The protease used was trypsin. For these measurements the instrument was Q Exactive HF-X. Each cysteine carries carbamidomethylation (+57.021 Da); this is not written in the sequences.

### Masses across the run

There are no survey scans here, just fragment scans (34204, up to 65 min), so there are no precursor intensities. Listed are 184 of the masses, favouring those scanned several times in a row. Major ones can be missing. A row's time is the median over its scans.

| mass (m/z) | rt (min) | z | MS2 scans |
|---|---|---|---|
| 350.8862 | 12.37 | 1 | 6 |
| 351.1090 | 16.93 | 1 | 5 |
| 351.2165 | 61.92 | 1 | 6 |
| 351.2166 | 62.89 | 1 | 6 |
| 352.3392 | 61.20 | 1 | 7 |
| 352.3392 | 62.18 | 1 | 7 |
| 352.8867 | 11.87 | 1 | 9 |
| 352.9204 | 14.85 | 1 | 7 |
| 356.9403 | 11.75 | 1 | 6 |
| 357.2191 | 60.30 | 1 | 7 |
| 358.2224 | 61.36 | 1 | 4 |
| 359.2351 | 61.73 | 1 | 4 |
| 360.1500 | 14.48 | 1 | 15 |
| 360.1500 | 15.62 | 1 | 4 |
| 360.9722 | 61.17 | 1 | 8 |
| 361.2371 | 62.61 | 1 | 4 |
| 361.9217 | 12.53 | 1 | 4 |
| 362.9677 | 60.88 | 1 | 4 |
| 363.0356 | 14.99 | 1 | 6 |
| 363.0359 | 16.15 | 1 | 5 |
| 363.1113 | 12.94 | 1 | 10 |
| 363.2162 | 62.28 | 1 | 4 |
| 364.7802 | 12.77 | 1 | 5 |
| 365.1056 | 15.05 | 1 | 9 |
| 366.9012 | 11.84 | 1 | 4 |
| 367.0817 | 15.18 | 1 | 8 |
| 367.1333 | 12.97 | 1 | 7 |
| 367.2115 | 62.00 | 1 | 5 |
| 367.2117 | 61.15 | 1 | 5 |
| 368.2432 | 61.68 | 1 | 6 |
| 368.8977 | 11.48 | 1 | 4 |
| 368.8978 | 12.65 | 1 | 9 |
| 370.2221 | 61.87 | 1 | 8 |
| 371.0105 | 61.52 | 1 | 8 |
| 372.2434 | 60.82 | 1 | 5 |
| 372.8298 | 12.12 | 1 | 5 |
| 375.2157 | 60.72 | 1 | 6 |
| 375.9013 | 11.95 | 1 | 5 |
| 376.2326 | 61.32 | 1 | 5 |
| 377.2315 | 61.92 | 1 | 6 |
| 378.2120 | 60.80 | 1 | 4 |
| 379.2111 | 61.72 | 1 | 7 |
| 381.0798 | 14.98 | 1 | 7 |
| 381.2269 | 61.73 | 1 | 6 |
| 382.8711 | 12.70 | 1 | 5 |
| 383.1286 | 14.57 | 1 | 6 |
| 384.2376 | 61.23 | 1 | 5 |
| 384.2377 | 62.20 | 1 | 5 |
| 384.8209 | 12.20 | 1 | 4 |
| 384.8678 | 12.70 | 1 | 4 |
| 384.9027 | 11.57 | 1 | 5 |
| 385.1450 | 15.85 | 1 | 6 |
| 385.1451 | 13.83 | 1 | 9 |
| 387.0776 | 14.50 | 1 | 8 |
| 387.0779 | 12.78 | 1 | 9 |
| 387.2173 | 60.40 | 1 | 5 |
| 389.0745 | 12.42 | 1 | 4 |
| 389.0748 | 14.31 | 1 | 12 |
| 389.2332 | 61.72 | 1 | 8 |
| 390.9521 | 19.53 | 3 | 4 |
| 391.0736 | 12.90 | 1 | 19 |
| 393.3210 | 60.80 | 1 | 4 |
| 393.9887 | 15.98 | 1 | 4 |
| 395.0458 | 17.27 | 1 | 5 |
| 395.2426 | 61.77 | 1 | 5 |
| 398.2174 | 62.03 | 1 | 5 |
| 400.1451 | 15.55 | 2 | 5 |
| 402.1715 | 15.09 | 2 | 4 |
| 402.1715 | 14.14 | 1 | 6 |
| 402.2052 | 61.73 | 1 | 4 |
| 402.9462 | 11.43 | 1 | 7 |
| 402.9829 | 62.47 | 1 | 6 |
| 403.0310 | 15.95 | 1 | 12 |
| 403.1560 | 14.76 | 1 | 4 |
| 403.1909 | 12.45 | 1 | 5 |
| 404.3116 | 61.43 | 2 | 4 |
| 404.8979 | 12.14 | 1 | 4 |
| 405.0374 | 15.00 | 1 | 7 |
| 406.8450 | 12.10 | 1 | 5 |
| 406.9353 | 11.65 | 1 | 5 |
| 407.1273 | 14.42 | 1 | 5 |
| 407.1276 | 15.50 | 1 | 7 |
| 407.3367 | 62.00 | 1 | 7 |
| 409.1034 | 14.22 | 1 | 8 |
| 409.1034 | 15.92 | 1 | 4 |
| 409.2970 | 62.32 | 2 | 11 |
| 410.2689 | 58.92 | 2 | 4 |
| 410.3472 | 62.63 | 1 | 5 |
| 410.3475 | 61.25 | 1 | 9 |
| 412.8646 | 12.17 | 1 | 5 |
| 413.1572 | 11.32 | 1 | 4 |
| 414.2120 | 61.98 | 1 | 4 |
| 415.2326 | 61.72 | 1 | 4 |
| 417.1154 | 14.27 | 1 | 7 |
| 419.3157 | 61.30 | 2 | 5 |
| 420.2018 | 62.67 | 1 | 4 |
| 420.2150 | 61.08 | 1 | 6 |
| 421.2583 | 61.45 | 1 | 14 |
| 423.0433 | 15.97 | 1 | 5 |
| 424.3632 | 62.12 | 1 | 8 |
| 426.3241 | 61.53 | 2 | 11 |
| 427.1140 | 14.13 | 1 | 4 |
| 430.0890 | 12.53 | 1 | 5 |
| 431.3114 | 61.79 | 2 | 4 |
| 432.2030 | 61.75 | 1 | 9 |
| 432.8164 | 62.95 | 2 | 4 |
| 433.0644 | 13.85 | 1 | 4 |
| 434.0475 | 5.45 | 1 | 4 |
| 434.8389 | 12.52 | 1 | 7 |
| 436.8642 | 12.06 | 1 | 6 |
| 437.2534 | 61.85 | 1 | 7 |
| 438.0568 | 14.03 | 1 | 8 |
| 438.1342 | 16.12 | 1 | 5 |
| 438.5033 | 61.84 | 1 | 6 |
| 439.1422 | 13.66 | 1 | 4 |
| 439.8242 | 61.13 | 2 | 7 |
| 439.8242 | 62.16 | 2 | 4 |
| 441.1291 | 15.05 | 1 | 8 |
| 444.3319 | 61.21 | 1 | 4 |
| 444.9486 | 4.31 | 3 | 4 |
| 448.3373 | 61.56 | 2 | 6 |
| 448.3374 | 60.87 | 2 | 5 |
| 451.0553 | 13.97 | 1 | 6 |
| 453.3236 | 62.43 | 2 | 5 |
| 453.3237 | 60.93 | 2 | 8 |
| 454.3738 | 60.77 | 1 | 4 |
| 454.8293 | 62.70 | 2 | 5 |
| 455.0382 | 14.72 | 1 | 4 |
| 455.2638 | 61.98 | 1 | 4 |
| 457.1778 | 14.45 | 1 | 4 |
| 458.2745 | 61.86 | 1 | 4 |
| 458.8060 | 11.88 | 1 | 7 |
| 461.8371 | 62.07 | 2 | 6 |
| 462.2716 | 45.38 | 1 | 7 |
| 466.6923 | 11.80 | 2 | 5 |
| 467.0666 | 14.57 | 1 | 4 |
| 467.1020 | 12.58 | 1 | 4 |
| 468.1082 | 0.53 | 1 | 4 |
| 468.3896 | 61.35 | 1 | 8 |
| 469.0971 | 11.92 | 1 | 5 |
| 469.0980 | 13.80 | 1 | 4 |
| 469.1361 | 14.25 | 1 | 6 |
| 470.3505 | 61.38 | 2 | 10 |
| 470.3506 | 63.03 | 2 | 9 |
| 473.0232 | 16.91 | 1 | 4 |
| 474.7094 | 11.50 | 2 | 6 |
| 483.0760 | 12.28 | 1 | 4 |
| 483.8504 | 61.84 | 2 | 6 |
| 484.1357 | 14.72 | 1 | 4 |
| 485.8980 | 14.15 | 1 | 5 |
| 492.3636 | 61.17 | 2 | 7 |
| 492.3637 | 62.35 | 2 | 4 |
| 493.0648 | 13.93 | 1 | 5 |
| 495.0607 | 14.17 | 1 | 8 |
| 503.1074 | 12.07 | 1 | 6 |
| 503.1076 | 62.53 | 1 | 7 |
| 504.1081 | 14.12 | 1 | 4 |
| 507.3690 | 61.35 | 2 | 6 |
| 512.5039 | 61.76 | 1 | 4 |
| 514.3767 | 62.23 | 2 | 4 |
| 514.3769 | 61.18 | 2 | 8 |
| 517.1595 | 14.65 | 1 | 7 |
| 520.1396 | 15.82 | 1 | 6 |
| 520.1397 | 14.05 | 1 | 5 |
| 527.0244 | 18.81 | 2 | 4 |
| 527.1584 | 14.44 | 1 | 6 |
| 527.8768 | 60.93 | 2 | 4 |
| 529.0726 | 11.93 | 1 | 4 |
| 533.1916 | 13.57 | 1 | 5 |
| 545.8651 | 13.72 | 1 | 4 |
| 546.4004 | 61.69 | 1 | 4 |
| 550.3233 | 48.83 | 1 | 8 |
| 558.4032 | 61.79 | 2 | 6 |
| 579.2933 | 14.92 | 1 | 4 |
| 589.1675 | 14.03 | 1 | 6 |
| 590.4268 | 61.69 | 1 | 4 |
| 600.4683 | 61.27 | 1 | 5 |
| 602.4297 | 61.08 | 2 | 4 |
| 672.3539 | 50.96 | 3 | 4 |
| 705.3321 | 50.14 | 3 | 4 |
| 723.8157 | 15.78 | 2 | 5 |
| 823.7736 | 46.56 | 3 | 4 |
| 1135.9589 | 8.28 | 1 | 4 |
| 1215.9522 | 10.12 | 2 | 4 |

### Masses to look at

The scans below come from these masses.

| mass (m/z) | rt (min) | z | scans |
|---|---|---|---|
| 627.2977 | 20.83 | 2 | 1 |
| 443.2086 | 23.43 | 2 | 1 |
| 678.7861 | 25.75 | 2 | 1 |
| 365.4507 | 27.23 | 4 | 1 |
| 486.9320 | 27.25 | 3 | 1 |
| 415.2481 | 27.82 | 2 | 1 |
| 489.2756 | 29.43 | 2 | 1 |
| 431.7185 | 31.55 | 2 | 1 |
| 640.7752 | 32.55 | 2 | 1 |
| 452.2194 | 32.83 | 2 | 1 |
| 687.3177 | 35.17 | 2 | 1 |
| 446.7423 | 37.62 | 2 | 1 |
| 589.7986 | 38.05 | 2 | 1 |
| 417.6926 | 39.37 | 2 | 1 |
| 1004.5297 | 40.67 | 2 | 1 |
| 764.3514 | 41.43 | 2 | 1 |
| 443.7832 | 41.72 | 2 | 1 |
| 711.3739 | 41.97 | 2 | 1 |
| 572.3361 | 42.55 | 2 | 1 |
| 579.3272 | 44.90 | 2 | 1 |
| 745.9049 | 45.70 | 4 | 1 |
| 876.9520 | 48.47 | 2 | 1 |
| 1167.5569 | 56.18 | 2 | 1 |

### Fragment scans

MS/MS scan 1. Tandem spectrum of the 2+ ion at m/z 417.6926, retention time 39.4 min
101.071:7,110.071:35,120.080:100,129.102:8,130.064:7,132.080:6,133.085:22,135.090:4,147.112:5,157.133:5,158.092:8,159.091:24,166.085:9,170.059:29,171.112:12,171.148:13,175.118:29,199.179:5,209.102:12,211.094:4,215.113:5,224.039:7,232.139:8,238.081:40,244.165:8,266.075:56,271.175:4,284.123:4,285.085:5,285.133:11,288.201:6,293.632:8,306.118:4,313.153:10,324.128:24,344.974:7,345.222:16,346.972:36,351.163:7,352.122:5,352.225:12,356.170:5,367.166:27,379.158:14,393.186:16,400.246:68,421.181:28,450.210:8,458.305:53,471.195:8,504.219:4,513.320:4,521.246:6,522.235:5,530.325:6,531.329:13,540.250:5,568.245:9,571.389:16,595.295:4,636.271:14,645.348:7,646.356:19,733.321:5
Peak labels: 166.085 = y1 +F; 313.153 = y2 +F; 450.210 = y3 +H; 521.246 = y4 +A; 636.271 = y5 +D; 733.321 = y6 +P; 367.166 = y6²⁺; 504.219 = b5-H2O; 171.112 = a2; 284.123 = PDA internal; 324.128 = DAH internal; 356.170 = AHF internal; 421.181 = PDAH internal; 471.195 = DAHF internal; 568.245 = PDAHF internal; 110.071 = immonium H; 120.080 = immonium F
Proposed sequence: TPDAHFF
Probability correct: 95%
Alternative assignments: none

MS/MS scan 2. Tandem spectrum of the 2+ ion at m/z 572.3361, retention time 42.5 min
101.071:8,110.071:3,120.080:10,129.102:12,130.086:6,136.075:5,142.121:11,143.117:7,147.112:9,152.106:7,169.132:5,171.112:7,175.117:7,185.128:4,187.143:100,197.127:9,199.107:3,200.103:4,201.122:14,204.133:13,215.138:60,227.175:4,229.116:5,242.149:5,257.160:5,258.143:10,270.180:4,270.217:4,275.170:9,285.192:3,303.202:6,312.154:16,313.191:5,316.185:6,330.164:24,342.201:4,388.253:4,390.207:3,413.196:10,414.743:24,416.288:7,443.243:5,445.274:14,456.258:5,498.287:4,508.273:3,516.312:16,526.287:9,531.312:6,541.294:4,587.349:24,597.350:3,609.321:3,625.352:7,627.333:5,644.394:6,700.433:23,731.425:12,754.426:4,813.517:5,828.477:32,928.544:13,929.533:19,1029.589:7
Peak labels: none made
Proposed sequence: unknown

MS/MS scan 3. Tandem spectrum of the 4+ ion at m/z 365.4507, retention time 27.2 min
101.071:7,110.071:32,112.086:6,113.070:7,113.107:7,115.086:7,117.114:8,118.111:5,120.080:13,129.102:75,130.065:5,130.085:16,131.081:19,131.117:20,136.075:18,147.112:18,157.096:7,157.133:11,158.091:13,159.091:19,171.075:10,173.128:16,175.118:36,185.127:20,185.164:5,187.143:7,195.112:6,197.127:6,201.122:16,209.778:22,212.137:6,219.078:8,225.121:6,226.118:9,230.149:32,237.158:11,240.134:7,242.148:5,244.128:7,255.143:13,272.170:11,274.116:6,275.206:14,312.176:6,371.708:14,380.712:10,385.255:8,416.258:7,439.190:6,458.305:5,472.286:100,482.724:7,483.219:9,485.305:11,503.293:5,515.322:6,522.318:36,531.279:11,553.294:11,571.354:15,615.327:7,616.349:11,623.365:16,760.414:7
Peak labels: 175.118 = y1 +R; 312.176 = y2 +H; 522.318 = y4 +PL; 623.365 = y5 +T; 760.414 = y6 +H; 380.712 = y6²⁺; 531.279 = y9²⁺ +DSV; 242.148 = b2 +LQ; 158.091 = y1-NH3; 371.708 = y6-H2O²⁺; 225.121 = b2-NH3; 439.190 = DSVH internal; 101.071 = immonium Q; 110.071 = immonium H; 112.086 = immonium R-NH3
Proposed sequence: LQGVDSVHTPLHR
Probability correct: 99%
Alternative assignments: none

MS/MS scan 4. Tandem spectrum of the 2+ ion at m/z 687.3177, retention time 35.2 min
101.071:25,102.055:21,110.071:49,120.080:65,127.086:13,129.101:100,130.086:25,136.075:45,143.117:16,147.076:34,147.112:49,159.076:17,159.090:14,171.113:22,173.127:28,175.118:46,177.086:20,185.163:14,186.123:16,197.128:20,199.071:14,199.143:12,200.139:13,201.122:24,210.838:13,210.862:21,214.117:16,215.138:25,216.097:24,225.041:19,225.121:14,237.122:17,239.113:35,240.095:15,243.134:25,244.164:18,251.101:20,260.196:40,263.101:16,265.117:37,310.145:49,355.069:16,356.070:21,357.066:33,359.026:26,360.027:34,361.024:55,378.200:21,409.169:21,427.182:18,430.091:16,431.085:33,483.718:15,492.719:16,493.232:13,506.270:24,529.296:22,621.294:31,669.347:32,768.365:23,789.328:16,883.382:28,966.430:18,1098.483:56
Peak labels: 177.086 = y2 +AS; 239.113 = b2 +TH; 310.145 = b3 +A; 506.270 = b5 +PV; 621.294 = b6 +D; 768.365 = b7 +F; 883.382 = b8 +D; 492.719 = b9²⁺ +T; 1098.483 = b10 +N; 159.076 = y2-H2O; 966.430 = b9-H2O; 483.718 = b9-H2O²⁺; 110.071 = immonium H; 120.080 = immonium F
Proposed sequence: THAPVDFDTNVAS
Probability correct: 99%
Alternative assignments: none

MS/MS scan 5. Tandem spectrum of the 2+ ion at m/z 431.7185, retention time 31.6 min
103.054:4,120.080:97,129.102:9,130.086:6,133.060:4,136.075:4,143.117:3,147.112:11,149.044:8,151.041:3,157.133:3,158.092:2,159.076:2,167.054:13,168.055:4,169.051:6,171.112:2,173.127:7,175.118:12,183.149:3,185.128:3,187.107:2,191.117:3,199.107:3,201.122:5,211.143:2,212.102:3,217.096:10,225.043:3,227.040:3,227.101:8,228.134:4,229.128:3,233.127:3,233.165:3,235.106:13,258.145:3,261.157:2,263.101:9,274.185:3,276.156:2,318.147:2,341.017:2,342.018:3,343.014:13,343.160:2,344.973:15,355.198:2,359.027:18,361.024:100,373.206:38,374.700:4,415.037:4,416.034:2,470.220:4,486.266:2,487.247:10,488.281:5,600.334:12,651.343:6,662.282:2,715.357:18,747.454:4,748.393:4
Peak labels: 147.112 = y1 +K; 276.156 = y2 +E; 373.206 = y3 +P; 487.247 = y4 +N; 600.334 = y5 +I; 715.357 = y6 +D; 263.101 = b2 +FD; 129.102 = y1-H2O; 130.086 = y1-NH3; 258.145 = y2-H2O; 355.198 = y3-H2O; 470.220 = y4-NH3; 235.106 = a2; 199.107 = PE-CO internal; 212.102 = NP internal; 227.101 = PE internal; 228.134 = IN internal; 343.160 = DIN internal; 120.080 = immonium F
Proposed sequence: FDINPEK
Probability correct: 99%
Alternative assignments: none

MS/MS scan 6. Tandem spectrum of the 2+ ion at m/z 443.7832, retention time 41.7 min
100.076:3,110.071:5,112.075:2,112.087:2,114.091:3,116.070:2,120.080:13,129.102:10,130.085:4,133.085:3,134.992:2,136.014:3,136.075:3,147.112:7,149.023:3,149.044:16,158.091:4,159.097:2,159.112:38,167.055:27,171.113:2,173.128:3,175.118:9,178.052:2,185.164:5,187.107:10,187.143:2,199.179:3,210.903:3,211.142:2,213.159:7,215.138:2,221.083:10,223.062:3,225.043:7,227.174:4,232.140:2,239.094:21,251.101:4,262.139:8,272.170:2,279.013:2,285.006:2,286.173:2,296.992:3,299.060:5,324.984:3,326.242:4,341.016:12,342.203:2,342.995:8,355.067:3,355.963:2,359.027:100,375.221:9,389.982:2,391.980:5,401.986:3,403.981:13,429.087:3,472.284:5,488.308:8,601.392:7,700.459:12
Peak labels: 147.112 = y1 +K; 262.139 = y2 +D; 375.221 = y3 +L; 488.308 = y4 +L; 601.392 = y5 +L; 700.459 = y6 +V; 187.107 = b2 +SV; 286.173 = b3 +V; 129.102 = y1-H2O; 130.085 = y1-NH3; 159.112 = a2; 326.242 = VLL internal; 342.203 = LLD internal
Proposed sequence: SVVLLLDK
Probability correct: 99%
Alternative assignments: none

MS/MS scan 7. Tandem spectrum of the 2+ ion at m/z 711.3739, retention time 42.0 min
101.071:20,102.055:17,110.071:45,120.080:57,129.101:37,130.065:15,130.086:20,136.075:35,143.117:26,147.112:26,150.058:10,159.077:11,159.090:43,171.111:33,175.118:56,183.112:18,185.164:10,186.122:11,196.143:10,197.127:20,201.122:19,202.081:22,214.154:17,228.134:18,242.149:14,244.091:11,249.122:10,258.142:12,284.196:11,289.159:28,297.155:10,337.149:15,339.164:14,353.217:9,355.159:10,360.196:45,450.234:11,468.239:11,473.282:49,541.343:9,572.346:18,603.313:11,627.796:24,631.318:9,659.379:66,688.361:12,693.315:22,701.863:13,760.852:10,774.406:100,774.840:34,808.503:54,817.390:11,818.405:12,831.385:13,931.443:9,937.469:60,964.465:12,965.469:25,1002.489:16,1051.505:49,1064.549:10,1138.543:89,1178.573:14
Peak labels: 175.118 = y1 +R; 289.159 = y3 +GG; 360.196 = y4 +A; 473.282 = y5 +I; 572.346 = y6 +V; 659.379 = y7 +S; 774.406 = y8 +D; 937.469 = y9 +Y; 1051.505 = y10 +N; 1138.543 = y11 +S; 171.111 = b2 +LG; 284.196 = b3 +I; 353.217 = b4-H2O; 468.239 = b5-NH3; 931.443 = b9-H2O; 143.117 = a2; 183.112 = IS-H2O internal; 201.122 = IS internal; 202.081 = SN internal; 242.149 = IAG internal; 258.142 = GIS internal; 136.075 = immonium Y
Proposed sequence: LGISNYDSVIAGGR
Probability correct: 99%
Alternative assignments: none

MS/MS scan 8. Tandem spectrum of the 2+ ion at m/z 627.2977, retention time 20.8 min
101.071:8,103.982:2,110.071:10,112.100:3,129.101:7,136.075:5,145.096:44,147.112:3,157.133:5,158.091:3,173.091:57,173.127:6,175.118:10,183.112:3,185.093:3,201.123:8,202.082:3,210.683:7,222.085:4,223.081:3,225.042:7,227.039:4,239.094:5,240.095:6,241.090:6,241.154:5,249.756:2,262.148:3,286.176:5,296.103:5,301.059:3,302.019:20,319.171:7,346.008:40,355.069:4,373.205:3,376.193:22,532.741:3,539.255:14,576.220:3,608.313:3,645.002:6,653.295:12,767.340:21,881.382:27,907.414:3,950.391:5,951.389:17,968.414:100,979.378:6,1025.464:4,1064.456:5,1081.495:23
Peak labels: 175.118 = y1 +R; 262.148 = y2 +S; 319.171 = y3 +G; 376.193 = y4 +G; 539.255 = y5 +Y; 653.295 = y6 +N; 767.340 = y7 +N; 881.382 = y8 +N; 968.414 = y9 +S; 1081.495 = y10 +I; 173.091 = b2 +TA; 286.176 = b3 +I; 373.205 = b4 +S; 158.091 = y1-NH3; 951.389 = y9-NH3; 532.741 = y10-NH3²⁺; 145.096 = a2; 173.127 = IS-CO internal; 183.112 = IS-H2O internal; 201.123 = IS internal; 202.082 = SN internal; 136.075 = immonium Y
Proposed sequence: TAISNNNYGGSR
Probability correct: 99%
Alternative assignments: none

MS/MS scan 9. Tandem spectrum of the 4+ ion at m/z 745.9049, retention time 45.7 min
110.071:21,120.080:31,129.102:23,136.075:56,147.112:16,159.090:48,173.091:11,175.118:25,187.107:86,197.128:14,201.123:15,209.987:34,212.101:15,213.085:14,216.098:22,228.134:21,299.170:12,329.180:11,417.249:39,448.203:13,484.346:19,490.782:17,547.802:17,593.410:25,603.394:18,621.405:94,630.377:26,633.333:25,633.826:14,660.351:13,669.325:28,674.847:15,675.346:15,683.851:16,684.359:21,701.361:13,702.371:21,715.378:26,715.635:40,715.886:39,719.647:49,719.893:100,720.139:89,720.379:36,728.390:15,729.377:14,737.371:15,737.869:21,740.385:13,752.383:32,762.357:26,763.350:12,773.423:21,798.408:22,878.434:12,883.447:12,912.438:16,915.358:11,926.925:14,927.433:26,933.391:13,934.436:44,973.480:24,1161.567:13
Peak labels: none made
Proposed sequence: none found

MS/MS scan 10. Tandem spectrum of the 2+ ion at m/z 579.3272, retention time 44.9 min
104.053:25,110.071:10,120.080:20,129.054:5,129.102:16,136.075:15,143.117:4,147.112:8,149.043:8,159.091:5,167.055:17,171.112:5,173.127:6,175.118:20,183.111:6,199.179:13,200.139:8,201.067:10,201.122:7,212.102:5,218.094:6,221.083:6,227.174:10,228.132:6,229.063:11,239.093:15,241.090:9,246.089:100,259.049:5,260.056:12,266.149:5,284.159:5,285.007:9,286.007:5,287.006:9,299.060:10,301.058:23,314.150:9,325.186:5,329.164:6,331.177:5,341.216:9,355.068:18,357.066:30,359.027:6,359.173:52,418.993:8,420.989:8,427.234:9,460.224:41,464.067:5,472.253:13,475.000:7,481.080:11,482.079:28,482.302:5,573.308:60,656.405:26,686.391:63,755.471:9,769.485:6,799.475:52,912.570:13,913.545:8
Peak labels: 175.118 = y1 +R; 460.224 = y5; 573.308 = y6 +I; 686.391 = y7 +I; 799.475 = y8 +L; 246.089 = b2 +MN; 359.173 = b3 +I; 472.253 = b4 +L; 229.063 = b2-NH3; 218.094 = a2; 331.177 = a3; 143.117 = IG-CO internal; 171.112 = IG internal; 199.179 = IL-CO internal; 200.139 = NI-CO internal; 227.174 = IL internal; 228.132 = NI internal; 341.216 = NIL internal; 104.053 = immonium M
Proposed sequence: MNILIIGNGGR
Probability correct: 99%
Alternative assignments: none

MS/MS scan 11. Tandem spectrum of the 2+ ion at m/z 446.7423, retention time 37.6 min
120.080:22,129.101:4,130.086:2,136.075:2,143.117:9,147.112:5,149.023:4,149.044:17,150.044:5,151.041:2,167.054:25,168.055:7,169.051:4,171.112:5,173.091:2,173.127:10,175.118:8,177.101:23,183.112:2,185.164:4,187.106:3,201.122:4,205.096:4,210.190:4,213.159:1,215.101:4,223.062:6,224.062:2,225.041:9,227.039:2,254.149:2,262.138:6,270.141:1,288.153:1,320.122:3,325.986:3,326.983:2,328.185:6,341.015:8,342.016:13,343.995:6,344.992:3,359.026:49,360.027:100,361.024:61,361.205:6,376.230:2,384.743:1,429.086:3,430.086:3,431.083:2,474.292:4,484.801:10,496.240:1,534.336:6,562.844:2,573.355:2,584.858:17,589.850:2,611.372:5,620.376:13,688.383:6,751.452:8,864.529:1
Peak labels: 147.112 = y1 +K; 262.138 = y2 +D; 361.205 = y3 +V; 474.292 = y4 +I; 573.355 = y5 +V; 688.383 = y6 +D; 205.096 = b2 +GF; 320.122 = b3 +D; 129.101 = y1-H2O; 130.086 = y1-NH3; 177.101 = a2; 120.080 = immonium F
Proposed sequence: GFDVIVDK
Probability correct: 90%
Alternative assignments: none

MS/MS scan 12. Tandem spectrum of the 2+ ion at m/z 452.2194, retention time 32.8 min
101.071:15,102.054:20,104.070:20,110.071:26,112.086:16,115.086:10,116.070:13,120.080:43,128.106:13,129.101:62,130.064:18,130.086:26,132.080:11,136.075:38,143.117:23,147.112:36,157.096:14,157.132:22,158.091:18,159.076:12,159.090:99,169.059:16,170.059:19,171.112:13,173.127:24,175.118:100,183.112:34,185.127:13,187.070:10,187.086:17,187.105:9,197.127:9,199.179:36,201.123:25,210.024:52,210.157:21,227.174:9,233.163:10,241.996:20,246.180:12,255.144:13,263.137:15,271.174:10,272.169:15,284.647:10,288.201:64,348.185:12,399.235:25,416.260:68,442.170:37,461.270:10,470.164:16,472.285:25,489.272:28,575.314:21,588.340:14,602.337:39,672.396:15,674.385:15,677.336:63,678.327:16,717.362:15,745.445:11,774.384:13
Peak labels: 175.118 = y1 +R; 288.201 = y2 +I; 416.260 = y3 +Q; 602.337 = y4 +W; 717.362 = y5 +D; 774.384 = y6 +G; 187.070 = b2 +EG; 158.091 = y1-NH3; 271.174 = y2-NH3; 399.235 = y3-NH3; 169.059 = b2-H2O; 470.164 = b4-H2O; 102.054 = a1; 159.076 = a2; 101.071 = immonium Q; 112.086 = immonium R-NH3; 159.090 = immonium W
Proposed sequence: EGDWQIR
Probability correct: 99%
Alternative assignments: none

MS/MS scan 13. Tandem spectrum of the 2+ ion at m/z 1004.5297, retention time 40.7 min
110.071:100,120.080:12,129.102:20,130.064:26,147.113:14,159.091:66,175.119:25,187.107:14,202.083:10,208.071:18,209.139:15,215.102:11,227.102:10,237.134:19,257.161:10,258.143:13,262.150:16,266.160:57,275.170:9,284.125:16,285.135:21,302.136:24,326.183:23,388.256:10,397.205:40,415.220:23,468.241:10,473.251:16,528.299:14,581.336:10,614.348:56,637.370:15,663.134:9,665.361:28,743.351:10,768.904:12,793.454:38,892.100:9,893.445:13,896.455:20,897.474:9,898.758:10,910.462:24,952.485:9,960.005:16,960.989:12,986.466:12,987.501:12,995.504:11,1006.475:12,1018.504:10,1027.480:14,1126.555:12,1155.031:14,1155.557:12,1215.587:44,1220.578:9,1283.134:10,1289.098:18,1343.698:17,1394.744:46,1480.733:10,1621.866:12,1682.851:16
Peak labels: 326.183 = y3 +HVA; 473.251 = y4 +F; 1215.587 = y11; 1343.698 = y12 +K; 1480.733 = y13 +H; 897.474 = y16²⁺ +SLL; 215.102 = b2 +DV; 302.136 = b3 +S; 415.220 = b4 +L; 528.299 = b5 +L; 665.361 = b6 +H; 793.454 = b7 +K; 1682.851 = b15; 910.462 = b16²⁺ +H; 960.005 = b17²⁺ +V; 284.125 = b3-H2O; 397.205 = b4-H2O; 187.107 = a2; 995.504 = parent-H2O²⁺; 209.139 = HV-CO internal; 237.134 = HV internal; 266.160 = HK internal; 285.135 = FH internal; 110.071 = immonium H; 120.080 = immonium F
Proposed sequence: DVSLLHKPTTQISDFHVA
Probability correct: 99%
Alternative assignments: none

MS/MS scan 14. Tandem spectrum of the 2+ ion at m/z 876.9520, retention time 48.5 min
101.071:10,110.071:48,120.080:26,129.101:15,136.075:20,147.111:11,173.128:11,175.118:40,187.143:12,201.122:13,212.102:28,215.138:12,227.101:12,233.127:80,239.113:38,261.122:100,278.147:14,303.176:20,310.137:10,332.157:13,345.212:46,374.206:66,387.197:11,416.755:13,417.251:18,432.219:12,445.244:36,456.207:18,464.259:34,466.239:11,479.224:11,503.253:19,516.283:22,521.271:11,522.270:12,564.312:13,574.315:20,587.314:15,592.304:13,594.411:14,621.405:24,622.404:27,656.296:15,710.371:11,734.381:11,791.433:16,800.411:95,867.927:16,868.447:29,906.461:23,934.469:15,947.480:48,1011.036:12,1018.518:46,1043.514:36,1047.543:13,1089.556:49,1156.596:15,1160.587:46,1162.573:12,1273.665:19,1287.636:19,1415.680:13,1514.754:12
Peak labels: 175.118 = y1 +R; 464.259 = y4 +AFA; 791.433 = y7 +VLD; 906.461 = y8 +D; 1043.514 = y9 +H; 522.270 = y9²⁺; 1156.596 = y10 +L; 1287.636 = y11 +M; 1415.680 = y12 +Q; 1514.754 = y13 +V; 239.113 = b2 +HT; 466.239 = b4 +VQ; 710.371 = b6 +ML; 867.927 = parent-H2O²⁺; 868.447 = parent-NH3²⁺; 101.071 = immonium Q; 110.071 = immonium H; 120.080 = immonium F
Proposed sequence: HTVQMLHDVLDAFAR
Probability correct: 90%
Alternative assignments: none
Likely co-fragmented peptide: FAPYLAAAFPETQPTK [z=2] - 147.111 = y1; 345.212 = y3; 479.224 = b4; 574.315 = y5; 734.381 = b7; 800.411 = y7; 947.480 = y8; 1018.518 = y9; 1089.556 = y10; 1160.587 = y11; 1273.665 = y12

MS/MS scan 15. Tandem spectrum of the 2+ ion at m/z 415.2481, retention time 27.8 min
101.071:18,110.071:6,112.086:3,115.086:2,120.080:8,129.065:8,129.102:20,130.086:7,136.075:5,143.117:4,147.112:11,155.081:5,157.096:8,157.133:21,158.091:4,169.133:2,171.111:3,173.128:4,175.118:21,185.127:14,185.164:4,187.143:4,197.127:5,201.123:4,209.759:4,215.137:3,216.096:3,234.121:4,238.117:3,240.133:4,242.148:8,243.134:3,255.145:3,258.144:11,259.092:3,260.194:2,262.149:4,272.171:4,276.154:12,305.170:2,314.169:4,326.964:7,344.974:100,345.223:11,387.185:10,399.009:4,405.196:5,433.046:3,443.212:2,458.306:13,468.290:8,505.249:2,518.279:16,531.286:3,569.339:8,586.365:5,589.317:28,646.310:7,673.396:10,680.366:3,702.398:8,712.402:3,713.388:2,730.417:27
Peak labels: 175.118 = y1 +R; 345.223 = y3 +GL; 458.306 = y4 +L; 586.365 = y5 +Q; 673.396 = y6 +S; 730.417 = y7 +G; 157.096 = b2 +VG; 158.091 = y1-NH3; 569.339 = y5-NH3; 712.402 = y7-H2O; 713.388 = y7-NH3; 129.102 = a2; 101.071 = immonium Q; 112.086 = immonium R-NH3
Proposed sequence: VGSQLGLR
Probability correct: 99%
Alternative assignments: none

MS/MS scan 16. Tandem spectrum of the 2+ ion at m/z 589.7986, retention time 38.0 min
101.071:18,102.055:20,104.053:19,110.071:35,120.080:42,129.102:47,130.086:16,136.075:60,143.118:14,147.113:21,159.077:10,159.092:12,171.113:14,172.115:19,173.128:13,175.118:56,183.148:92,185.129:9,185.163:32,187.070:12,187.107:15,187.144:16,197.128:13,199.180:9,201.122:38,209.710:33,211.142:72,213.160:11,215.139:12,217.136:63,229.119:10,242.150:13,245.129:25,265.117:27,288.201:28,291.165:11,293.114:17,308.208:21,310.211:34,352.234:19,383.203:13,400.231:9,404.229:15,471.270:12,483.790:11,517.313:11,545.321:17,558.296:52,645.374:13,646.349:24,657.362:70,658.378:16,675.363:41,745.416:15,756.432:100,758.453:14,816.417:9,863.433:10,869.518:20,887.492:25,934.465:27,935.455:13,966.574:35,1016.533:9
Peak labels: 147.113 = y1 +K; 291.165 = y3 +SG; 675.363 = y7; 863.433 = y9 +GM; 934.465 = y10 +A; 245.129 = b2 +ML; 129.102 = y1-H2O; 130.086 = y1-NH3; 187.107 = y2-NH3; 657.362 = y7-H2O; 217.136 = a2; 104.053 = immonium M
Proposed sequence: MLAGMPSSLSGK
Probability correct: 80%
Alternative assignments: none

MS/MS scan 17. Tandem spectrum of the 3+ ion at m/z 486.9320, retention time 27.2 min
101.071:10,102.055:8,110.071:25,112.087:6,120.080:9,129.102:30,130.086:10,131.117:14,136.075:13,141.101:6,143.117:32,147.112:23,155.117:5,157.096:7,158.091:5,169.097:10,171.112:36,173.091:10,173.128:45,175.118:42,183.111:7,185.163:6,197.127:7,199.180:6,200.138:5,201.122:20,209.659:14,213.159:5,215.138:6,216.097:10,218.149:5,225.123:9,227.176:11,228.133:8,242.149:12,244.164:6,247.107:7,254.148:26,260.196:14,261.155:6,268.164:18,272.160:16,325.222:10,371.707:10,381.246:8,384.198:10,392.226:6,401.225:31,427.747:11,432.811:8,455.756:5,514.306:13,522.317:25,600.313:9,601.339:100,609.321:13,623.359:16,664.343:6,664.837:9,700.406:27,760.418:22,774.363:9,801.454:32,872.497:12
Same neutral mass as scan 3, at another charge and at about the same time. Shared peaks include scan 3's b2, y1, y4, y5 and y6.
Peak labels: 175.118 = y1 +R; 522.317 = y4 +PLH; 623.359 = y5 +T; 760.418 = y6 +H; 609.321 = y11²⁺; 242.149 = b2 +LQ; 158.091 = y1-NH3; 371.707 = y6-H2O²⁺; 600.313 = y11-H2O²⁺; 664.343 = y12-H2O²⁺; 664.837 = y12-NH3²⁺; 225.123 = b2-NH3; 101.071 = immonium Q; 110.071 = immonium H; 112.087 = immonium R-NH3
Proposed sequence: LQGVDSVHTPLHR
Probability correct: 90%
Alternative assignments: none

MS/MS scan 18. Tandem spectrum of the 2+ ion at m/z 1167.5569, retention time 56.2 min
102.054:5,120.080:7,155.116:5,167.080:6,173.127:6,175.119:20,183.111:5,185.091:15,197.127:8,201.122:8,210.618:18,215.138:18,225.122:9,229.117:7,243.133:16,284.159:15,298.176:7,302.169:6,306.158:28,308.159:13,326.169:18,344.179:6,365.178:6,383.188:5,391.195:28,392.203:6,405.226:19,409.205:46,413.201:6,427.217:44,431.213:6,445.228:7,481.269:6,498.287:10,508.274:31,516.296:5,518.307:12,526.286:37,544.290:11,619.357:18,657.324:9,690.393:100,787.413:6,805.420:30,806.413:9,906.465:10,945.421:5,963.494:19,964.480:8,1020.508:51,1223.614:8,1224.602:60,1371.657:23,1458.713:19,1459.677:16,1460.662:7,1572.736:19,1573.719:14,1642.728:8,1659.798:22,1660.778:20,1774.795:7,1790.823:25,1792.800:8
Peak labels: 175.119 = y1 +R; 306.158 = y2 +M; 405.226 = y3 +V; 518.307 = y4 +L; 619.357 = y5 +T; 690.393 = y6 +A; 805.420 = y7 +N(deam); 906.465 = y8 +T; 963.494 = y9 +G; 1020.508 = y10 +G; 1224.602 = y12 +GF; 1371.657 = y13 +F; 1458.713 = y14 +S; 1572.736 = y15 +N; 1659.798 = y16 +S; 1790.823 = y17 +M; 243.133 = b2 +EL; 344.179 = b3 +T; 445.228 = b4 +T; 544.290 = b5 +V; 787.413 = y7-H2O; 1642.728 = y16-NH3; 225.122 = b2-H2O; 326.169 = b3-H2O; 427.217 = b4-H2O; 526.286 = b5-H2O; 657.324 = b6-H2O; 945.421 = b9-H2O; 102.054 = a1; 215.138 = a2; 173.127 = TV-CO internal; 183.111 = TV-H2O internal; 201.122 = TV internal; 284.159 = TTV-H2O internal; 302.169 = TTV internal; 120.080 = immonium F
Proposed sequence: ELTTVMSNSFGFGGTN(deam)ATLVMR
Probability correct: 99%
Alternative assignments: none

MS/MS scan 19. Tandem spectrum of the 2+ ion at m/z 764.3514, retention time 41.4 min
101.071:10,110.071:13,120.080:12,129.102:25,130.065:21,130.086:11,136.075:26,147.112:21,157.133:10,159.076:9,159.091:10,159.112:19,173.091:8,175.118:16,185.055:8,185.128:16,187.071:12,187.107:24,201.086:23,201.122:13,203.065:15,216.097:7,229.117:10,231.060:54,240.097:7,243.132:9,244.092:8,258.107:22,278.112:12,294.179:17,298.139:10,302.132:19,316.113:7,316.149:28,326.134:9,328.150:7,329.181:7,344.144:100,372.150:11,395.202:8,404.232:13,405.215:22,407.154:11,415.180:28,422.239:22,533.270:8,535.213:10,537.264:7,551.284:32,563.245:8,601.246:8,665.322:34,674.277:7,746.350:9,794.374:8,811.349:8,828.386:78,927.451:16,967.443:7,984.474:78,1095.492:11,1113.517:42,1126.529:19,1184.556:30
Peak labels: 147.112 = y1 +K; 294.179 = y2 +F; 422.239 = y3 +Q; 551.284 = y4 +E; 665.322 = y5 +N; 828.386 = y6 +Y; 927.451 = y7 +V; 984.474 = y8 +G; 1113.517 = y9 +E; 1184.556 = y10 +A; 231.060 = b2 +DD; 344.144 = b3 +L; 415.180 = b4 +A; 601.246 = b6 +EG; 129.102 = y1-H2O; 130.086 = y1-NH3; 405.215 = y3-NH3; 533.270 = y4-H2O; 967.443 = y8-NH3; 326.134 = b3-H2O; 203.065 = a2; 316.149 = a3; 157.133 = LA-CO internal; 159.076 = EG-CO internal; 173.091 = AE-CO internal; 185.128 = LA internal; 187.071 = EG internal; 201.086 = AE internal; 201.122 = DL-CO internal; 216.097 = NE-CO internal; 229.117 = DL internal; 240.097 = EQ-H2O internal; 244.092 = NE internal; 258.107 = EQ internal; 278.112 = YN internal; 372.150 = NEQ internal; 407.154 = YNE internal; 535.213 = YNEQ internal; 101.071 = immonium Q; 120.080 = immonium F; 136.075 = immonium Y
Proposed sequence: DDLAEGVYNEQFK
Probability correct: 99%
Alternative assignments: none

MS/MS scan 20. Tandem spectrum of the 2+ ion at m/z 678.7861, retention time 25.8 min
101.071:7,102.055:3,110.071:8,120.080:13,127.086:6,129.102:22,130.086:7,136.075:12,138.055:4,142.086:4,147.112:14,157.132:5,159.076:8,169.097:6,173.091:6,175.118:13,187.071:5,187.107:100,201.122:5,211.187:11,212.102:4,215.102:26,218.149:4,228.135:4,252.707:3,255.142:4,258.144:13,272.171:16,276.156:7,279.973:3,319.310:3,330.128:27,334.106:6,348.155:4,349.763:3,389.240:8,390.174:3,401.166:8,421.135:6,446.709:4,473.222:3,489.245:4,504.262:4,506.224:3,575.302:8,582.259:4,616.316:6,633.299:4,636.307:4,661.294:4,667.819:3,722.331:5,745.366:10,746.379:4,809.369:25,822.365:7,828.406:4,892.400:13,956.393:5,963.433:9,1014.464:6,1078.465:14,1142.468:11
Peak labels: 147.112 = y1 +K; 276.156 = y2 +E; 389.240 = y3 +I; 504.262 = y4 +D; 575.302 = y5 +A; 722.331 = y6 +M(ox); 809.369 = y7 +S; 1142.468 = y10 +DSM; 215.102 = b2 +DV; 330.128 = b3 +D; 129.102 = y1-H2O; 130.086 = y1-NH3; 258.144 = y2-H2O; 745.366 = y7-CH4SO; 1078.465 = y10-CH4SO; 187.107 = a2; 159.076 = AD-CO internal; 187.071 = AD internal; 334.106 = DSM internal; 421.135 = DSMS internal; 102.055 = immonium E
Proposed sequence: DVDSMSM(ox)ADIEK
Probability correct: 99%
Alternative assignments: none

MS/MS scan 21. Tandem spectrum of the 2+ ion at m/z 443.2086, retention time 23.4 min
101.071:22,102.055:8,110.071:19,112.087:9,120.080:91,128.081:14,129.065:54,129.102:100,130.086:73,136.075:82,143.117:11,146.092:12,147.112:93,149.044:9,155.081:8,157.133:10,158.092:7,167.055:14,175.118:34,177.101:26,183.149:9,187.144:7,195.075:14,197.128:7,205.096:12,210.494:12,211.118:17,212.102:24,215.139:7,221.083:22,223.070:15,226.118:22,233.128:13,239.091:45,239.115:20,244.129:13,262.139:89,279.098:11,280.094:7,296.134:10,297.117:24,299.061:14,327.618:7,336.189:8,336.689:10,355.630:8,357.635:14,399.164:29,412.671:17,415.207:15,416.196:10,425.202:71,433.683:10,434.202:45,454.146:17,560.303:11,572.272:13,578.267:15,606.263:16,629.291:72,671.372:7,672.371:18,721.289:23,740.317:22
Peak labels: 147.112 = y1 +K; 262.139 = y2 +D; 425.202 = y3 +Y; 572.272 = y4 +F; 629.291 = y5 +G; 129.102 = y1-H2O; 130.086 = y1-NH3; 244.129 = y2-H2O; 740.317 = y6-NH3; 239.115 = b2-H2O; 296.134 = b3-H2O; 297.117 = b3-NH3; 606.263 = b5-H2O; 721.289 = b6-H2O; 101.071 = a1; 434.202 = parent-H2O²⁺; 177.101 = GF-CO internal; 205.096 = GF internal; 279.098 = YD internal; 120.080 = immonium F; 136.075 = immonium Y
Proposed sequence: QQGFYDK
Probability correct: 99%
Alternative assignments: none

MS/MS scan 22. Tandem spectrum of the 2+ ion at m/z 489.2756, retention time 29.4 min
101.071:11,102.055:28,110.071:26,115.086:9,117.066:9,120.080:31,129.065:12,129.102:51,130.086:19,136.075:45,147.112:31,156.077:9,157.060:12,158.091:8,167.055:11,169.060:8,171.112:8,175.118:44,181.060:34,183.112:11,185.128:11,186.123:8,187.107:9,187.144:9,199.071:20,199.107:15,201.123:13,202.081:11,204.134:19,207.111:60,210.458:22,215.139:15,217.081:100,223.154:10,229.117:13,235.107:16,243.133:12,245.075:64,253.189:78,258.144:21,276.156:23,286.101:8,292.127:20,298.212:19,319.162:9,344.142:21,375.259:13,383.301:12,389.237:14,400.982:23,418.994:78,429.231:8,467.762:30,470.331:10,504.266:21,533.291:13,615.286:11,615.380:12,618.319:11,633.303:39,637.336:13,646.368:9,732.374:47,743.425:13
Peak labels: none made
Proposed sequence: unidentified

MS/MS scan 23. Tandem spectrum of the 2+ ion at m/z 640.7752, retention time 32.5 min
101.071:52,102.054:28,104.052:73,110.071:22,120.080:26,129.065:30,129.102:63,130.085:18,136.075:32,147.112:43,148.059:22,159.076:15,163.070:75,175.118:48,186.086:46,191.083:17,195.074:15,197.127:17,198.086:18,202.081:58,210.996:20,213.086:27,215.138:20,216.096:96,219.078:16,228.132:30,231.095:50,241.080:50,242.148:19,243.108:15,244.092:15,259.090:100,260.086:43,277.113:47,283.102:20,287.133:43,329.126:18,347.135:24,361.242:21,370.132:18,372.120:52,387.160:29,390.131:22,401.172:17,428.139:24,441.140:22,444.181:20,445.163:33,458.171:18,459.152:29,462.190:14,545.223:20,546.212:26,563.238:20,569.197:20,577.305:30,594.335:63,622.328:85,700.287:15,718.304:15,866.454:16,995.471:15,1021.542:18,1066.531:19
Peak labels: 163.070 = y2 +SG; 277.113 = y3 +N; 462.190 = y5 +GQ; 563.238 = y6 +T; 259.090 = b2 +EE; 390.131 = b3 +M; 718.304 = b6 +SQL; 260.086 = y3-NH3; 387.160 = y4-H2O; 444.181 = y5-H2O; 445.163 = y5-NH3; 545.223 = y6-H2O; 546.212 = y6-NH3; 241.080 = b2-H2O; 372.120 = b3-H2O; 459.152 = b4-H2O; 700.287 = b6-H2O; 102.054 = a1; 231.095 = a2; 287.133 = TGQ internal; 329.126 = MSQ-H2O internal; 347.135 = MSQ internal; 401.172 = TGQN internal; 101.071 = immonium Q; 104.052 = immonium M
Proposed sequence: EEMSQLTGQNSG
Probability correct: 99%
Alternative assignments: none

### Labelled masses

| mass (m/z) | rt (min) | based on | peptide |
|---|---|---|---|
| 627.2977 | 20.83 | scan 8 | TAISNNNYGGSR |
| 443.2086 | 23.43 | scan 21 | QQGFYDK |
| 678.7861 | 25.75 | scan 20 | DVDSMSM(ox)ADIEK |
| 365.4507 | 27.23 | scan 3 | LQGVDSVHTPLHR |
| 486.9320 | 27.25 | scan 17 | LQGVDSVHTPLHR |
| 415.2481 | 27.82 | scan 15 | VGSQLGLR |
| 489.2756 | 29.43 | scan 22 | unknown |
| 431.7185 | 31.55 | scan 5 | FDINPEK |
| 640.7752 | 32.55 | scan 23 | EEMSQLTGQNSG |
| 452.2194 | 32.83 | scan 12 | EGDWQIR |
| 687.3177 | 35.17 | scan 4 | THAPVDFDTNVAS |
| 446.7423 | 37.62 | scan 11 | GFDVIVDK |
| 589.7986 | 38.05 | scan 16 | MLAGMPSSLSGK (uncertain) |
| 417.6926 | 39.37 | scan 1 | TPDAHFF |
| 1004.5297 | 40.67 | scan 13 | DVSLLHKPTTQISDFHVA |
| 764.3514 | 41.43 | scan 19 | DDLAEGVYNEQFK |
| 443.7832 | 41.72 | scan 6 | SVVLLLDK |
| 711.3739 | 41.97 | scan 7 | LGISNYDSVIAGGR |
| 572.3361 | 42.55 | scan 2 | unknown |
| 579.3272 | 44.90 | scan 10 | MNILIIGNGGR |
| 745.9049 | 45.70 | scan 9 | unknown |
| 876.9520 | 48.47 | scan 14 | HTVQMLHDVLDAFAR |
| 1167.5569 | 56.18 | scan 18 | ELTTVMSNSFGFGGTN(deam)ATLVMR |